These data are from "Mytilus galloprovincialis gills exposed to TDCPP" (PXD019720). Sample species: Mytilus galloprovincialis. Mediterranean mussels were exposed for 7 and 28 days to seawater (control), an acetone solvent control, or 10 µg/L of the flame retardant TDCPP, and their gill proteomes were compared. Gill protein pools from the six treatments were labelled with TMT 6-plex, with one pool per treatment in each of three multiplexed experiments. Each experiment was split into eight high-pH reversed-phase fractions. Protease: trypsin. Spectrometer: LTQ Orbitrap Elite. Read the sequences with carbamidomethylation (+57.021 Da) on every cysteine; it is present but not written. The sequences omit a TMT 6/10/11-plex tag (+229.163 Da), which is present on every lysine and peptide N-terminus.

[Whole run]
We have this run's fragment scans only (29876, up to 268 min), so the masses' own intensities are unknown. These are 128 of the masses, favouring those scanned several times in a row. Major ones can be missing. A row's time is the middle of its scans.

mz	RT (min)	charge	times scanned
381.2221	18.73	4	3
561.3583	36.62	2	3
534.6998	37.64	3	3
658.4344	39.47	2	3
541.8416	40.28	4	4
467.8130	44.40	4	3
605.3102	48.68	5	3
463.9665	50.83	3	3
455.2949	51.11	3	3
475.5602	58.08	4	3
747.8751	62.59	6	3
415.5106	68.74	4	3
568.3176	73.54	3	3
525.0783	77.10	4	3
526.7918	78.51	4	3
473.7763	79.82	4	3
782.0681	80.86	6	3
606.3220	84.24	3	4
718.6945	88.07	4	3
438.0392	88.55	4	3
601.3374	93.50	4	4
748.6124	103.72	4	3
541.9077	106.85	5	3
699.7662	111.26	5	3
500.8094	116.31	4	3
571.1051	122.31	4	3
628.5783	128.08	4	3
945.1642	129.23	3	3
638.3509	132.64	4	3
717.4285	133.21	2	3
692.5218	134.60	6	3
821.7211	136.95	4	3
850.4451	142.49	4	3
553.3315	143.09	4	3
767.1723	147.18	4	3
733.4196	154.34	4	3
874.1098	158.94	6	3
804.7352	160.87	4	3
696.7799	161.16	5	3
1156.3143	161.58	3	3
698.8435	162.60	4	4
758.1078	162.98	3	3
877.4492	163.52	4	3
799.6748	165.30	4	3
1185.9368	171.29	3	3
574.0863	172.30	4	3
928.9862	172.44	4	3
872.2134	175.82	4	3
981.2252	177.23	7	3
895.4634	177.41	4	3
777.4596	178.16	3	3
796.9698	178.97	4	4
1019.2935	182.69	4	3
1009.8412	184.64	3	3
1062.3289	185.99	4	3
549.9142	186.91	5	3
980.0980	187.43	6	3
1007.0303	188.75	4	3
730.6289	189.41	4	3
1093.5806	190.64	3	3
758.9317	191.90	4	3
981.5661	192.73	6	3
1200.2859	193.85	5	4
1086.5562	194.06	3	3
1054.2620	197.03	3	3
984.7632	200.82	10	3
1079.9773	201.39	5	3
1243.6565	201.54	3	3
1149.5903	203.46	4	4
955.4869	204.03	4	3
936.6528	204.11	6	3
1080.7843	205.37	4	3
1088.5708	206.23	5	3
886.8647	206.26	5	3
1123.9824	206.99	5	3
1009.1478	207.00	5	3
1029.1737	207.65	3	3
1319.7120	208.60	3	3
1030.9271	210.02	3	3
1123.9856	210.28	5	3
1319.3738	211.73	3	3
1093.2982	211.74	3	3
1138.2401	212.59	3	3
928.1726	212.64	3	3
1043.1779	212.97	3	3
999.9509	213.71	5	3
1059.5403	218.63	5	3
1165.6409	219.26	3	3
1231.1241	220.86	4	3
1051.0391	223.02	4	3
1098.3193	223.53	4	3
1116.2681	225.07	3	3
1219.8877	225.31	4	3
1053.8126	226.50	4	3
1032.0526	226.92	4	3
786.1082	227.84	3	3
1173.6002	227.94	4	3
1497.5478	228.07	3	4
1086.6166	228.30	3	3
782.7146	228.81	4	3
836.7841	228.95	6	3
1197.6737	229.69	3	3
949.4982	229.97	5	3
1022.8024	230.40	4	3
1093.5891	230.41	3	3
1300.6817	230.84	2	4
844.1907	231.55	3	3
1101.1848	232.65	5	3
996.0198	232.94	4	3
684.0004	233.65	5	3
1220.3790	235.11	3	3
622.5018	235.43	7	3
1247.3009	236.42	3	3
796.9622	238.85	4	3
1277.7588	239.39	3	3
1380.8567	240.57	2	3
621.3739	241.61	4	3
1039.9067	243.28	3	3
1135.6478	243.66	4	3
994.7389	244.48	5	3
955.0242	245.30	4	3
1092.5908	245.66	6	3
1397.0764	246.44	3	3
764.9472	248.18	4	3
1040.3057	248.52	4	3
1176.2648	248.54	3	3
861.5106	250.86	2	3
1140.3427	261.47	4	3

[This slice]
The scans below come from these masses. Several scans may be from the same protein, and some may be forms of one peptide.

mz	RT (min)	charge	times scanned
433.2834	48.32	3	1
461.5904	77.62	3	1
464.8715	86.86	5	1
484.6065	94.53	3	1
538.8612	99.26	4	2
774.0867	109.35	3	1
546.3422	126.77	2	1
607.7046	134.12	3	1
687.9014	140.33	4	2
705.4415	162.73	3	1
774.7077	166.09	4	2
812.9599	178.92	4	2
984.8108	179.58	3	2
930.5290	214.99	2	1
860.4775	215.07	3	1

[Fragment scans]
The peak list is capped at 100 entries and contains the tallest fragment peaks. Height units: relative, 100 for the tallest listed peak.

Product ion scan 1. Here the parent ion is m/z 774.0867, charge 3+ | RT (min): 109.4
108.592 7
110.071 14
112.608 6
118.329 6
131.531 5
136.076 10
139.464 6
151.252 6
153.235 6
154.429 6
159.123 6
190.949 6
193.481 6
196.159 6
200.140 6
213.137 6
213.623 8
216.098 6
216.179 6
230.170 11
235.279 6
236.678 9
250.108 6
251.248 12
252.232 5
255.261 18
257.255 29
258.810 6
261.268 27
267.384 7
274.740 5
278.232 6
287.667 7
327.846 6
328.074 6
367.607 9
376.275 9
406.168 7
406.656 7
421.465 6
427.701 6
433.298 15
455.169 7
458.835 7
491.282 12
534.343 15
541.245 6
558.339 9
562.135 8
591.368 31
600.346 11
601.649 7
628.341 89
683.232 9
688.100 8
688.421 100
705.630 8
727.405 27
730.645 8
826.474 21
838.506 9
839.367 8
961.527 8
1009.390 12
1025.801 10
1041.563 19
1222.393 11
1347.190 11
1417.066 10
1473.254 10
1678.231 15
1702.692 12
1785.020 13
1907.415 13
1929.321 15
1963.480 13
Labelled peaks: 110.071 imm H; 136.076 imm Y; 216.098 int(TN); 230.170 intact tag; 376.275 y1; 433.298 y2; 491.282 b2; 534.343 y3; 591.368 y4; 600.346 a3; 628.341 b3; 688.421 y5; 727.405 b4; 826.474 b5; 1041.563 b7
Call: FNHVVTNIGNGYSPGTGK
Chance of being right: 99%
From: C1q domain-containing protein (MGAL_10B072756, A0A8B6D0S5)

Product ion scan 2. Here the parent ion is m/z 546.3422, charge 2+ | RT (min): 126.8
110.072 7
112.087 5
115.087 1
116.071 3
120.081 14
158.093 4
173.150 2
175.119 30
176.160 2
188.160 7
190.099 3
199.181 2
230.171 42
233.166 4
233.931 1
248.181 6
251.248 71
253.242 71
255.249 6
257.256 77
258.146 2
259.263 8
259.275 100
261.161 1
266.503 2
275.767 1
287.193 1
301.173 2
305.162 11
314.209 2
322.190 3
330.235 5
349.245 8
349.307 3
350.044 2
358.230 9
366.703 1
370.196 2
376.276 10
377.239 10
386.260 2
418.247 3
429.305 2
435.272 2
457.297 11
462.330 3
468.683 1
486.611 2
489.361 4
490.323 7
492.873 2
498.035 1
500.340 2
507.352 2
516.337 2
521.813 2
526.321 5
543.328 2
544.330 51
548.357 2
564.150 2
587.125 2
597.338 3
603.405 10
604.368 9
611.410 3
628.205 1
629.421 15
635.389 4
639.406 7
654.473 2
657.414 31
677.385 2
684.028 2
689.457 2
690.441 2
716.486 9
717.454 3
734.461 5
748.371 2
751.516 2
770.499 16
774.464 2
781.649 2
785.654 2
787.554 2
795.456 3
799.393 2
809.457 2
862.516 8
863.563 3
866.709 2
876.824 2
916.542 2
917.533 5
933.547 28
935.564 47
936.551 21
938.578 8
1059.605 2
Labelled peaks: 112.087 imm R-NH3; 120.081 imm F; 158.093 y1-NH3; 175.119 y1; 230.171 intact tag; 258.146 int(AVS); 287.193 b1; 305.162 y2-NH3; 314.209 int(SII); 322.190 y2; 330.235 a2; 358.230 b2; 418.247 y3-NH3; 429.305 a3; 435.272 y3; 457.297 b3; 516.337 a4; 526.321 b4-H2O; 544.330 b4; 548.357 y4; 629.421 a5; 635.389 y5; 639.406 b5-H2O; 657.414 b5; 734.461 y6; 770.499 b6
Call: GAVSIIFR
Chance of being right: 99%
From: Propionyl-CoA carboxylase beta chain, mitochondrial (MGAL_10B075948, A0A8B6EPF5)

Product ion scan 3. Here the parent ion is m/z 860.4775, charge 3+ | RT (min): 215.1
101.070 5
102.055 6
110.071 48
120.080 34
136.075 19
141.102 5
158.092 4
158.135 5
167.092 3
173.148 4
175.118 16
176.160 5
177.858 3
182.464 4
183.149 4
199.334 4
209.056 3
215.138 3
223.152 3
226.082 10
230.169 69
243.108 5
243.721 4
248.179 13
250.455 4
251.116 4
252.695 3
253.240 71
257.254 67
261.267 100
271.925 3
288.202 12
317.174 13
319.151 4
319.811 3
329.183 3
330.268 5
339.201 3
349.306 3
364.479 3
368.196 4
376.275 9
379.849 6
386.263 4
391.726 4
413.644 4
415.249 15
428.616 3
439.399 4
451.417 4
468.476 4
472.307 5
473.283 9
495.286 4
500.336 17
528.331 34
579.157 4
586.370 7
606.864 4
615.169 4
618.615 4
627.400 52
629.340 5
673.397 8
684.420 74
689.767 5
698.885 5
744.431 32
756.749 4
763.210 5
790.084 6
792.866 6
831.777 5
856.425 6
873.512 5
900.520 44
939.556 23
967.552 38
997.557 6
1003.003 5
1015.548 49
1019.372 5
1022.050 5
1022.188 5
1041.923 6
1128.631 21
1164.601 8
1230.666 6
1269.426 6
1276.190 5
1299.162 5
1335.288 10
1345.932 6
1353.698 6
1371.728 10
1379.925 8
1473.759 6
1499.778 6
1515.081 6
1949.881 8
Labelled peaks: 101.070 imm Q; 102.055 imm E; 158.092 y1-NH3; 175.118 y1; 230.169 intact tag; 329.183 int(ASIG); 415.249 b2; 473.283 y5; 500.336 a3; 528.331 b3; 586.370 y6; 627.400 b4; 673.397 y7; 684.420 b5; 744.431 y8; 900.520 y10; 939.556 a7; 967.552 b7; 1015.548 y11; 1128.631 y12; 1353.698 y14-NH3; 1499.778 y15
Call: ANIVGPWIENQLDGVASIGVAAR
Chance of being right: 99%
From: Actinin alpha (MGAL_10B074205, A0A8B6H3U1)

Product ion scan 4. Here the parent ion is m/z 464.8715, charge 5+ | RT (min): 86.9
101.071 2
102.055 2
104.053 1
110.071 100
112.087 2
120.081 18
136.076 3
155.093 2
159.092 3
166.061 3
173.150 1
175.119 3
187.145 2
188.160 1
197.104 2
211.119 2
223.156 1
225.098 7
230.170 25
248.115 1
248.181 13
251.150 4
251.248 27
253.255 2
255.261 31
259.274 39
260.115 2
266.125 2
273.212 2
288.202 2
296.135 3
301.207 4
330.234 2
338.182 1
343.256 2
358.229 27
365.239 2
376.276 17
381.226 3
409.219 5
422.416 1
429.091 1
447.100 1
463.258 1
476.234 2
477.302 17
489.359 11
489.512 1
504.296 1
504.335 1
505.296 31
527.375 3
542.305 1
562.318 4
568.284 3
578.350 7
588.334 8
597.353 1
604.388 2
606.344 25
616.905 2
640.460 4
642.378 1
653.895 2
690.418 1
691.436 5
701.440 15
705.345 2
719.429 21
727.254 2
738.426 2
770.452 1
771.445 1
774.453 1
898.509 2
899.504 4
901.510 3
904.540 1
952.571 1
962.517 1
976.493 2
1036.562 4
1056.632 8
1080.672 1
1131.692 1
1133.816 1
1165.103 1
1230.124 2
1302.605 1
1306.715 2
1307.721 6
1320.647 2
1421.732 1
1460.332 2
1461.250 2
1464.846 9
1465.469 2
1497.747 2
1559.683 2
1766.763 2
Labelled peaks: 101.071 imm Q; 110.071 imm H; 112.087 imm R-NH3; 120.081 imm F; 197.104 int(HS-CO); 223.156 int(LH-CO); 225.098 int(HS); 230.170 intact tag; 251.150 int(LH); 266.125 int(HQ); 273.212 a1; 296.135 int(HSA); 301.207 b1; 330.234 a2; 338.182 int(LHS); 358.229 b2; 376.276 y1; 409.219 int(LHSA); 463.258 b7-H2O^2+; 477.302 a3; 489.359 y2; 505.296 b3; 578.350 a4; 588.334 b4-H2O; 597.353 y8^2+; 604.388 y3; 606.344 b4; 653.895 y9^2+; 691.436 a5; 701.440 y4; 719.429 b5; 1056.632 y7; 1464.846 y11
Call: AGFTLHSAIHQARPDIK
Chance of being right: 99%
From: Adducin (MGAL_10B092214, A0A8B6HF54)

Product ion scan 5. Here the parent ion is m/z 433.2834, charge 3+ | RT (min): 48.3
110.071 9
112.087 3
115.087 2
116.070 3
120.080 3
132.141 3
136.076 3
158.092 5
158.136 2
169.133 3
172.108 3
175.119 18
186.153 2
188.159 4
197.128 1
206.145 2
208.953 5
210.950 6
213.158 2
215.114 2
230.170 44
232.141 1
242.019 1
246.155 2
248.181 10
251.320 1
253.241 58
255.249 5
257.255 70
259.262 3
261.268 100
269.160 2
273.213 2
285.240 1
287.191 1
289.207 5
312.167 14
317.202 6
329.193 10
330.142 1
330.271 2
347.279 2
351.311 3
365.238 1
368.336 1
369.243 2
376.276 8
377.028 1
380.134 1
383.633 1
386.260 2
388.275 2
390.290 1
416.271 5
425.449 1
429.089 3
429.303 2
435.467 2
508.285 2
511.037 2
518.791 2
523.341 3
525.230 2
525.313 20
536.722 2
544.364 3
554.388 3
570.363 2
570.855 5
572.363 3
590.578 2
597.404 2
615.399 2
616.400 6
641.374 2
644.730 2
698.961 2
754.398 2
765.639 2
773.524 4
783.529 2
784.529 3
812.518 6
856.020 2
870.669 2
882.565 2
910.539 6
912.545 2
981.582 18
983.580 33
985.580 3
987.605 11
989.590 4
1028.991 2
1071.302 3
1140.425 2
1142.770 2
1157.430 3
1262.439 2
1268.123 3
Labelled peaks: 112.087 imm R-NH3; 158.092 y1-NH3; 175.119 y1; 215.114 y2-NH3; 230.170 intact tag; 232.141 y2; 289.207 a1; 312.167 y3-NH3; 317.202 b1; 329.193 y3; 388.275 a2; 416.271 b2; 508.285 y5-NH3; 525.313 y5; 773.524 b3; 882.565 y6
Call: SVKPVPGR
Chance of being right: 90%
From: PRA1 family protein (MGAL_10B003177, A0A8B6GK38)

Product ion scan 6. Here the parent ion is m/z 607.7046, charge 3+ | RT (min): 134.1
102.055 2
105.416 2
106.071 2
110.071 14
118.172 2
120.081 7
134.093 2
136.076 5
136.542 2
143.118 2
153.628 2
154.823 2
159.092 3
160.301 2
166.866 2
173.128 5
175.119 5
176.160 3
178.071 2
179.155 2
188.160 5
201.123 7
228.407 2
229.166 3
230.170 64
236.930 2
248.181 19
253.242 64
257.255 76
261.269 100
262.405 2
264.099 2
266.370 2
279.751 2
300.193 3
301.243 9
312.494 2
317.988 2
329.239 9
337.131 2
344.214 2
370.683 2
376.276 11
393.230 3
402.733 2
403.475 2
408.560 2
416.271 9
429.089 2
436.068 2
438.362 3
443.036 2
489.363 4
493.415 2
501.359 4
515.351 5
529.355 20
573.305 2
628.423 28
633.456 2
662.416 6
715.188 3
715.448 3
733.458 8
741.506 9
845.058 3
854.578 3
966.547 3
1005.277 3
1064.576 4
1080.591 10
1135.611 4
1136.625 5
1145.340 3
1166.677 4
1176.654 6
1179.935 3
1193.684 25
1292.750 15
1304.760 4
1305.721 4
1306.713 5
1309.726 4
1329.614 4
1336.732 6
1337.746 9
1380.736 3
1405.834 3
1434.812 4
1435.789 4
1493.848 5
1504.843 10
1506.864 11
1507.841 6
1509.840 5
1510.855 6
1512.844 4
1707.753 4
Labelled peaks: 102.055 imm E; 120.081 imm F; 230.170 intact tag; 300.193 int(SLV); 301.243 a1; 329.239 b1; 376.276 y1; 416.271 b2; 501.359 a3; 515.351 y2-NH3; 529.355 b3; 628.423 b4; 662.416 y3-NH3; 733.458 y4-NH3; 741.506 b5; 966.547 y6; 1080.591 y7; 1176.654 y8-NH3; 1193.684 y8; 1292.750 y9; 1405.834 y10
Call: VSLVLNSEAFRK
Chance of being right: 99%
From: Adducin (MGAL_10B092214, A0A8B6HF54)

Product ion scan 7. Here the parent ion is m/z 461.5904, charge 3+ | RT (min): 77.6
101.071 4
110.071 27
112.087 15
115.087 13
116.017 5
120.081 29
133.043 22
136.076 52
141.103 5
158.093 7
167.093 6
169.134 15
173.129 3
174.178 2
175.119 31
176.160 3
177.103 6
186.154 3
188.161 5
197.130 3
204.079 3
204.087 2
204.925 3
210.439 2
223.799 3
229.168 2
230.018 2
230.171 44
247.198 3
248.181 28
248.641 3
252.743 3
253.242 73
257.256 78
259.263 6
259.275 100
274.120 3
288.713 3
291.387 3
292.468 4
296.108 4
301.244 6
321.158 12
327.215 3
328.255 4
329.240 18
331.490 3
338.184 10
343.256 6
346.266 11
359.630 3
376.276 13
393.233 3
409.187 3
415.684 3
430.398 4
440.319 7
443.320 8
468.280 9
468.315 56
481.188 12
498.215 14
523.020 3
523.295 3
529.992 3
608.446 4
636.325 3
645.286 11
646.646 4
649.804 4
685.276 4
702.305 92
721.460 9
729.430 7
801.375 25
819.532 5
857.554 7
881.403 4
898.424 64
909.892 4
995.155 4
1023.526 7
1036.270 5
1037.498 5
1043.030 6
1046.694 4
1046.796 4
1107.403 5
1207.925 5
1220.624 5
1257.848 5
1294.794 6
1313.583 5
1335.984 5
Labelled peaks: 112.087 imm R-NH3; 120.081 imm F; 133.043 imm C(cam); 136.076 imm Y; 158.093 y1-NH3; 175.119 y1; 230.171 intact tag; 301.244 a1; 321.158 y2-NH3; 329.240 b1; 338.184 y2; 468.315 b2-NH3; 481.188 y3-NH3; 498.215 y3; 523.295 b7^2+; 645.286 y4; 685.276 y5-NH3; 702.305 y5; 721.460 b5-NH3; 801.375 y6; 881.403 y7-NH3; 898.424 y7; 1037.498 y8-NH3
Call: VRPVGFCYR
Chance of being right: 99%
From: Uncharacterized protein (MGAL_10B012551, A0A8B6H523)

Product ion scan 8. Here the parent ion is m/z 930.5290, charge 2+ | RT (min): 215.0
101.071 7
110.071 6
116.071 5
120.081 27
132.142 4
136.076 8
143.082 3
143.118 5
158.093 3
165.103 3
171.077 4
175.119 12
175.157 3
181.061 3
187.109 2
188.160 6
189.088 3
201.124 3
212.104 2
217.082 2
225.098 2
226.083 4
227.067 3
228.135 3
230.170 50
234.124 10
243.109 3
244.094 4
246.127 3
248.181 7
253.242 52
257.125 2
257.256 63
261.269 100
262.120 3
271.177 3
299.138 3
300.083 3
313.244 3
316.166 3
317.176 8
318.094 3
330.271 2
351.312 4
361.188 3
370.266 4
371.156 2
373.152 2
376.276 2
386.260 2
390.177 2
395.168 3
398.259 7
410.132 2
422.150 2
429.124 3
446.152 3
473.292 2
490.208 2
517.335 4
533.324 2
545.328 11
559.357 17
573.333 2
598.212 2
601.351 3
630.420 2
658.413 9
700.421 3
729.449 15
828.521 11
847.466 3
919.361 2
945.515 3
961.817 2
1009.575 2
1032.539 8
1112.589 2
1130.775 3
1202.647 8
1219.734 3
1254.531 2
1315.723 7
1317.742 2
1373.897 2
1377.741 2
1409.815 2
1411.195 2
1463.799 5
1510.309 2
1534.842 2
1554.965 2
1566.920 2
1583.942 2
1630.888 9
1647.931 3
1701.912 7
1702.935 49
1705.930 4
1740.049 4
Labelled peaks: 120.081 imm F; 158.093 y1-NH3; 175.119 y1; 230.170 intact tag; 271.177 y2-NH3; 370.266 a2; 398.259 b2; 517.335 a3; 545.328 b3; 559.357 y5; 630.420 a4; 658.413 b4; 729.449 b5; 828.521 b6; 1032.539 y9; 1202.647 y11
Call: PAFLAVWTADTVALR
Chance of being right: 99%
From: C1q domain-containing protein (MGAL_10B072756, A0A8B6D0S5)

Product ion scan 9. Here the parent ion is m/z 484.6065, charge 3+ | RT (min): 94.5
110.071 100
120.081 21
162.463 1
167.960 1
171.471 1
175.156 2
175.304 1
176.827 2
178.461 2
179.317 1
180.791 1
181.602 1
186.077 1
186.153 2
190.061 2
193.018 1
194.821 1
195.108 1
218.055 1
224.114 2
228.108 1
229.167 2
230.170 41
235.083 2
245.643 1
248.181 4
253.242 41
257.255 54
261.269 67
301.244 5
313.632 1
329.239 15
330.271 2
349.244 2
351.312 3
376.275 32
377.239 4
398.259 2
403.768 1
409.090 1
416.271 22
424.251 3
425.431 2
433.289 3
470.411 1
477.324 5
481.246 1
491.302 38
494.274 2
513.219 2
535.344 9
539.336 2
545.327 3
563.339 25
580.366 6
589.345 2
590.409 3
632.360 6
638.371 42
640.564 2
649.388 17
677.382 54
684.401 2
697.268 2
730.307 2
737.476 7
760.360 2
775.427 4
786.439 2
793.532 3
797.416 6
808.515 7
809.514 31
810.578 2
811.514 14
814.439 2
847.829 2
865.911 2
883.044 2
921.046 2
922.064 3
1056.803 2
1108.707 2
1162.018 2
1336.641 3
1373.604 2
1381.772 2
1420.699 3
Labelled peaks: 110.071 imm H; 120.081 imm F; 230.170 intact tag; 301.244 a1; 329.239 b1; 376.275 y1; 398.259 b2-H2O; 416.271 b2; 491.302 y2; 535.344 a3; 545.327 b3-H2O; 563.339 b3; 638.371 y3; 649.388 a4; 677.382 b4; 775.427 y4; 797.416 b5-NH3; 814.439 b5
Call: VSFNHFDK
Chance of being right: 99%
From: Actinin alpha (MGAL_10B074205, A0A8B6H3U1)

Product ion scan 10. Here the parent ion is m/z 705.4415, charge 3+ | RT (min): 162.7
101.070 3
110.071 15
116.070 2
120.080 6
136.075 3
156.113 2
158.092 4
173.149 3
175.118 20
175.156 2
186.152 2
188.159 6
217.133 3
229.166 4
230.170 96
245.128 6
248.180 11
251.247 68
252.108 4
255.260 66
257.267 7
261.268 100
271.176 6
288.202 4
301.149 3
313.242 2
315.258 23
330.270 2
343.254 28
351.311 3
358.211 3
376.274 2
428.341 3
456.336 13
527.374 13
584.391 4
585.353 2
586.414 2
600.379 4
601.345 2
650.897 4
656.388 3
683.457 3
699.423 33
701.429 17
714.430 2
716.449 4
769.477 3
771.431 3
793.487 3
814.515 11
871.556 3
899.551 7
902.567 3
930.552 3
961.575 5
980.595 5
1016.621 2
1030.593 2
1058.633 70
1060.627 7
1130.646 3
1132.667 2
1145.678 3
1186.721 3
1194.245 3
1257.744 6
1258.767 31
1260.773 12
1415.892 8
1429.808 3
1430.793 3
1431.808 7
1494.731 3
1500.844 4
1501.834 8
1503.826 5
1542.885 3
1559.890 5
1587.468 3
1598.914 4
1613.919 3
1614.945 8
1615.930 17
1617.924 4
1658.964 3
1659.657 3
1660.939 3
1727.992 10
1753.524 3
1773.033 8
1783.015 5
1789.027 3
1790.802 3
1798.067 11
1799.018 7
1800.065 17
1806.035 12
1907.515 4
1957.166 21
Labelled peaks: 101.070 imm Q; 120.080 imm F; 158.092 y1-NH3; 175.118 y1; 230.170 intact tag; 271.176 y2-NH3; 288.202 y2; 301.149 int(TAQ); 315.258 a1; 343.254 b1; 358.211 int(PFI); 428.341 a2; 456.336 b2; 527.374 b3; 584.391 b4; 600.379 y5; 601.345 int(AGDK); 650.897 b8^2+; 699.423 b5; 701.429 y6; 793.487 b11^2+; 814.515 y7; 961.575 y8; 1058.633 y9; 1415.892 y10; 1658.964 y13
Call: ILAGDKPFITAQILR
Chance of being right: 99%
From: Actinin alpha (MGAL_10B074205, A0A8B6H3U1)

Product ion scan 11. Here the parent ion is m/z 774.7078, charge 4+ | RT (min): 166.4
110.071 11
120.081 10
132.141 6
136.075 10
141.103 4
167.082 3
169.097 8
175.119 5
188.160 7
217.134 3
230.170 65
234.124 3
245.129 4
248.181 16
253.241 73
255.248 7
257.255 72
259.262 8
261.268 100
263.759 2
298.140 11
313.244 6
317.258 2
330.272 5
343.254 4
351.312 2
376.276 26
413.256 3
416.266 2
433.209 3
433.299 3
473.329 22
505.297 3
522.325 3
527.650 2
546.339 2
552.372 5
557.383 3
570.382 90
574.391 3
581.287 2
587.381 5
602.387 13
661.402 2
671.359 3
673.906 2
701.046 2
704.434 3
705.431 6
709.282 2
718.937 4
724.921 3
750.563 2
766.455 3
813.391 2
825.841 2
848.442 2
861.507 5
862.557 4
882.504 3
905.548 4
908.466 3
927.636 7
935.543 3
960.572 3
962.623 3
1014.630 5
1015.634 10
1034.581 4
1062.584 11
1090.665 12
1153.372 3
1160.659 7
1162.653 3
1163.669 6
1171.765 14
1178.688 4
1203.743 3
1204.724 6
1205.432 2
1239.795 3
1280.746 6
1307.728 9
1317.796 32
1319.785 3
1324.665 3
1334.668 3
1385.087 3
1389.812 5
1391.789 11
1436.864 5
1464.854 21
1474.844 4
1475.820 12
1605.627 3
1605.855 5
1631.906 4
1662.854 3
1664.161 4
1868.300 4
Labelled peaks: 120.081 imm F; 136.075 imm Y; 230.170 intact tag; 298.140 int(PAE); 376.276 y1; 473.329 y2; 505.297 b3; 552.372 y3-H2O; 570.382 y3; 602.387 b7^2+; 862.557 b4; 927.636 y4; 1090.665 b6; 1171.765 y6; 1203.743 b7; 1317.796 b8; 1436.864 a9; 1464.854 b9
Call: GAFKVEINFPAEYPFKPPK
Chance of being right: 99%
From: E2 ubiquitin-conjugating enzyme (MGAL_10B004795, A0A8B6HL49)

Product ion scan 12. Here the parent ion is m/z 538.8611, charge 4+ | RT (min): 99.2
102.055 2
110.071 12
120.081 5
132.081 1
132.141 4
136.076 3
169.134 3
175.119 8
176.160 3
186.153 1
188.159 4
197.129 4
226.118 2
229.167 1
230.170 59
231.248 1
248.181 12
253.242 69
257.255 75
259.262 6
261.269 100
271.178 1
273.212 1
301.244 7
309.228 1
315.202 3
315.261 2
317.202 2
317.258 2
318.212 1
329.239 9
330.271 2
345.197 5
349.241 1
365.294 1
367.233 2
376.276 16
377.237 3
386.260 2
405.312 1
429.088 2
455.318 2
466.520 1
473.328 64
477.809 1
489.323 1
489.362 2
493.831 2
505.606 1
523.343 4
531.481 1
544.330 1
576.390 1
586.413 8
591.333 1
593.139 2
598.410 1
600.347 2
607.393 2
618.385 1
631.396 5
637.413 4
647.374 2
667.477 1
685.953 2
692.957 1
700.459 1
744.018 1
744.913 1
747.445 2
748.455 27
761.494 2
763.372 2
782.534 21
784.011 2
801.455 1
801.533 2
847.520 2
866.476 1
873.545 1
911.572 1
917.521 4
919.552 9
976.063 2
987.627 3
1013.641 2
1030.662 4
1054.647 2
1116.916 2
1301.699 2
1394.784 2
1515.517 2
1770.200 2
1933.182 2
Labelled peaks: 230.170 intact tag; 317.202 a1; 345.197 b1; 376.276 y1; 455.318 y2-H2O; 473.328 y2; 586.413 y3; 685.953 b6^2+; 782.534 y5; 784.011 b8^2+; 1013.641 b5
Call: DKTPLKPVIPK
Chance of being right: 99%
From: 2-hydroxyacyl-CoA lyase 2 (MGAL_10B059971, A0A8B6GU83)

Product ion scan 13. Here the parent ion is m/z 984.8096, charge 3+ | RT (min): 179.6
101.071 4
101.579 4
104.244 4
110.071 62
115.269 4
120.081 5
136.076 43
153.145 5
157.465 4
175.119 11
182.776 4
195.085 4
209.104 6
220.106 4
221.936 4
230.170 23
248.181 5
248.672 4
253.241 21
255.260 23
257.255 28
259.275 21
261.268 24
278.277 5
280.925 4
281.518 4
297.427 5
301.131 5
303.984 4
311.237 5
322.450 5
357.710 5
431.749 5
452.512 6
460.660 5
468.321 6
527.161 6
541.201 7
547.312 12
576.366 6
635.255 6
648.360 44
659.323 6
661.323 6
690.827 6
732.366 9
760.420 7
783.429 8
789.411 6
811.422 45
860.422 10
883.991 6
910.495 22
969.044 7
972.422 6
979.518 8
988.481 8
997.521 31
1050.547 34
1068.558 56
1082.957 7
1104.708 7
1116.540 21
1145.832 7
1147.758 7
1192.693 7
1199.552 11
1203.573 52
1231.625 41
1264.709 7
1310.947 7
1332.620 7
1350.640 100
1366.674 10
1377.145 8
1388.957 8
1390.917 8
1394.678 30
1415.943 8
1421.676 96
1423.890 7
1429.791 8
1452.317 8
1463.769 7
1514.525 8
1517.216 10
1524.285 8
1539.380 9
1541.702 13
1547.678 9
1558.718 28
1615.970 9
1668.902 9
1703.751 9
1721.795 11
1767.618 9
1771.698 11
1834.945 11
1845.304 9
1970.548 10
Labelled peaks: 101.071 imm Q; 110.071 imm H; 120.081 imm F; 136.076 imm Y; 175.119 y1; 209.104 int(HA); 230.170 intact tag; 301.131 int(YH); 547.312 b3; 648.360 b4; 661.323 y6; 732.366 y7; 783.429 a5; 811.422 b5; 860.422 y8; 910.495 b6; 979.518 b7-H2O; 988.481 y9; 997.521 b7; 1050.547 b8-H2O; 1068.558 b8; 1116.540 y11; 1203.573 y12; 1231.625 b9; 1332.620 b23^2+; 1350.640 y13; 1394.678 b10; 1421.676 y14; 1541.702 y15-NH3; 1721.795 y16
Call: SVMTYVSAYYHAFSGAQQAETAANR
Chance of being right: 99%
From: Actinin alpha (MGAL_10B074205, A0A8B6H3U1)

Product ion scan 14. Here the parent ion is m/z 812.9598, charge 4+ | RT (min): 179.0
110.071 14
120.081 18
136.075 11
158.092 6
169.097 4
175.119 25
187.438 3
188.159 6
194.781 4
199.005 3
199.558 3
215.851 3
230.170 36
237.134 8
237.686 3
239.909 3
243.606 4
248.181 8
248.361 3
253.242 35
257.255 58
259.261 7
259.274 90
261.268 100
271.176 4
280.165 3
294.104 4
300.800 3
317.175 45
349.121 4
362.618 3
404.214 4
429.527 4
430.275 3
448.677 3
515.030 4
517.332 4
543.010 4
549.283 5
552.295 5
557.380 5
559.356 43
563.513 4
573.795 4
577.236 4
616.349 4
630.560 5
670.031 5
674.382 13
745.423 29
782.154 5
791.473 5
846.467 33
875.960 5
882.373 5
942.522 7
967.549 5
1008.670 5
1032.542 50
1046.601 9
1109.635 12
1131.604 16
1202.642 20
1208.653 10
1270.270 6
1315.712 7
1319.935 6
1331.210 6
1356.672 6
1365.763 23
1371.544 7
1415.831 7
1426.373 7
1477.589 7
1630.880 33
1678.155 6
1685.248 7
Against scan 8, the neutral mass is about 1388.77 Da heavier. Recurring here: that scan's y1, y5, y9 and y11.
Labelled peaks: 120.081 imm F; 158.092 y1-NH3; 175.119 y1; 230.170 intact tag; 271.176 y2-NH3; 559.356 y5; 674.382 y6; 745.423 y7; 846.467 y8; 942.522 y17^2+; 967.549 b13^2+; 1032.542 y9; 1131.604 y10; 1202.642 y11; 1315.712 y12; 1365.763 b8; 1630.880 y15
Call: SKLQSFSEPRPAFLAVWTADTVALR
Chance of being right: 90%
From: C1q domain-containing protein (MGAL_10B072756, A0A8B6D0S5)

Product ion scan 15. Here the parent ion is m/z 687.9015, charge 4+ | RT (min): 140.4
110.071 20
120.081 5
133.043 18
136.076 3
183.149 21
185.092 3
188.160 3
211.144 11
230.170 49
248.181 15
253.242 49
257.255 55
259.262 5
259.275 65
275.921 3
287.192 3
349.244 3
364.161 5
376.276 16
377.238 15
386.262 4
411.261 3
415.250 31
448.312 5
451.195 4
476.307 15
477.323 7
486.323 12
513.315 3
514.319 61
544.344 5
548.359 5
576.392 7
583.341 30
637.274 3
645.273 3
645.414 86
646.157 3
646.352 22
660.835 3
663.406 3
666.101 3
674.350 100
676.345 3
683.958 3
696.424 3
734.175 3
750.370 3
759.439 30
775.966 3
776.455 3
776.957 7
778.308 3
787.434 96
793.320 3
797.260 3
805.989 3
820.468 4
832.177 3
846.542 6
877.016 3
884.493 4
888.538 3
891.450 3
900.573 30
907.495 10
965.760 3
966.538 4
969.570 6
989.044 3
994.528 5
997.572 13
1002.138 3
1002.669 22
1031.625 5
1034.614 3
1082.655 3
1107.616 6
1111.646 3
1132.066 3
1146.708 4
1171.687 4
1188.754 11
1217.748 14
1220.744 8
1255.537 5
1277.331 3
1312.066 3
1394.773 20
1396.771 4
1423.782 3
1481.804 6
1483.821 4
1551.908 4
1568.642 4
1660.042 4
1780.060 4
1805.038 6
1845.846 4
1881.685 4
Labelled peaks: 110.071 imm H; 133.043 imm C(cam); 183.149 int(LP-CO); 185.092 int(SP); 211.144 int(LP); 230.170 intact tag; 287.192 b1; 364.161 int(PEH); 376.276 y1; 411.261 int(PIIS); 415.250 b2; 451.195 int(SPEH); 477.323 y2; 486.323 a3; 514.319 b3; 544.344 int(WK); 548.359 y3; 645.414 y4; 646.352 a4; 663.406 y7^2+; 674.350 b4; 759.439 a5; 776.455 y9^2+; 787.434 b5; 884.493 b6; 907.495 int(PEHWK); 969.570 a7; 997.572 b7; 1002.669 y5; 1188.754 y6; 1423.782 b11; 1551.908 y9
Call: GQVCLPIISPEHWKPATK
Chance of being right: 99%
From: E2 ubiquitin-conjugating enzyme (MGAL_10B004795, A0A8B6HL49)

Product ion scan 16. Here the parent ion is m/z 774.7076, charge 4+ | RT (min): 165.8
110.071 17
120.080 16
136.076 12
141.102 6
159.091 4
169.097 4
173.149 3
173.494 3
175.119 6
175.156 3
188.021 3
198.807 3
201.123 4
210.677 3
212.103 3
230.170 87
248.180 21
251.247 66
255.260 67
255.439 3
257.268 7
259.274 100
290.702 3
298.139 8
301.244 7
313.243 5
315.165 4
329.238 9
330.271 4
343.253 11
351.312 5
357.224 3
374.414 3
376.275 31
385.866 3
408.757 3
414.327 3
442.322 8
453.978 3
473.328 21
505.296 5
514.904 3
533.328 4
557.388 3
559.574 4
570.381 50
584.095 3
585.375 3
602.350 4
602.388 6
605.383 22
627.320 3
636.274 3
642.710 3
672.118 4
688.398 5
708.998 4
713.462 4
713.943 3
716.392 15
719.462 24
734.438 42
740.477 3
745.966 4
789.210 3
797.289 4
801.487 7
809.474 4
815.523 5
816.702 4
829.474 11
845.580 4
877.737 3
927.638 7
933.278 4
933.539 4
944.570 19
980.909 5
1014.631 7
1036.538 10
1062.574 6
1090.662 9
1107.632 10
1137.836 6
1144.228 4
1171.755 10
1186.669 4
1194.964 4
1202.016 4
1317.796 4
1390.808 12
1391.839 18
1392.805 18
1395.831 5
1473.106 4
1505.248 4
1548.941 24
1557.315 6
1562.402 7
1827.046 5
Same precursor as scan 11. The peaks in common include that scan's b3, b6, b8, y1, y2, y3, y4 and y6.
Labelled peaks: 120.080 imm F; 136.076 imm Y; 230.170 intact tag; 376.275 y1; 473.328 y2; 505.296 b3; 570.381 y3; 927.638 y4; 1090.662 b6; 1171.755 y6; 1317.796 b8
Call: GAFKVEINFPAEYPFKPPK
Chance of being right: 99%
From: E2 ubiquitin-conjugating enzyme (MGAL_10B004795, A0A8B6HL49)

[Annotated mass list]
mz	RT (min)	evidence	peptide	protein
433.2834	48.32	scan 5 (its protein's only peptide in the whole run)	SVKPVPGR	PRA1 family protein (A0A8B6GK38) (rests on one peptide)
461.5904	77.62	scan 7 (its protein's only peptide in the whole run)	VRPVGFCYR	Uncharacterized protein (A0A8B6H523) (rests on one peptide)
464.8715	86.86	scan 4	AGFTLHSAIHQARPDIK	Adducin (A0A8B6HF54)
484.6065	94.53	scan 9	VSFNHFDK	Actinin alpha (A0A8B6H3U1)
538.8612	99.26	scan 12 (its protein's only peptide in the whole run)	DKTPLKPVIPK	2-hydroxyacyl-CoA lyase 2 (A0A8B6GU83) (rests on one peptide)
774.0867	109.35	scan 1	FNHVVTNIGNGYSPGTGK	C1q domain-containing protein (A0A8B6D0S5)
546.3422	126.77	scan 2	GAVSIIFR	Propionyl-CoA carboxylase beta chain, mitochondrial (A0A8B6EPF5)
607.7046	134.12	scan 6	VSLVLNSEAFRK	Adducin (A0A8B6HF54)
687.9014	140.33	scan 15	GQVCLPIISPEHWKPATK	E2 ubiquitin-conjugating enzyme (A0A8B6HL49)
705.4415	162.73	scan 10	ILAGDKPFITAQILR	Actinin alpha (A0A8B6H3U1)
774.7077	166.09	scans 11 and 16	GAFKVEINFPAEYPFKPPK	E2 ubiquitin-conjugating enzyme (A0A8B6HL49)
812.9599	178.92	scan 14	SKLQSFSEPRPAFLAVWTADTVALR	C1q domain-containing protein (A0A8B6D0S5)
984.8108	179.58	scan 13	SVMTYVSAYYHAFSGAQQAETAANR	Actinin alpha (A0A8B6H3U1)
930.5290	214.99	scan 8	PAFLAVWTADTVALR	C1q domain-containing protein (A0A8B6D0S5)
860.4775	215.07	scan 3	ANIVGPWIENQLDGVASIGVAAR	Actinin alpha (A0A8B6H3U1)

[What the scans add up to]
- Scans 1, 8 and 14: 3 peptides of C1q domain-containing protein (MGAL_10B072756, A0A8B6D0S5). These scans cover residues 156-180 and 187-204 of its 296 residues.
- Scans 3, 9, 10 and 13: 4 peptides of Actinin alpha (MGAL_10B074205, A0A8B6H3U1). These scans cover residues 47-71, 448-470, 562-569 and 644-658 of its 701 residues.
- Scans 4 and 6: 2 peptides of Adducin (MGAL_10B092214, A0A8B6HF54). These scans cover residues 50-61 and 205-221 of its 956 residues.
- Scans 11, 15 and 16: 2 peptides of E2 ubiquitin-conjugating enzyme (MGAL_10B004795, A0A8B6HL49). These scans cover residues 49-67 and 83-100 of its 154 residues.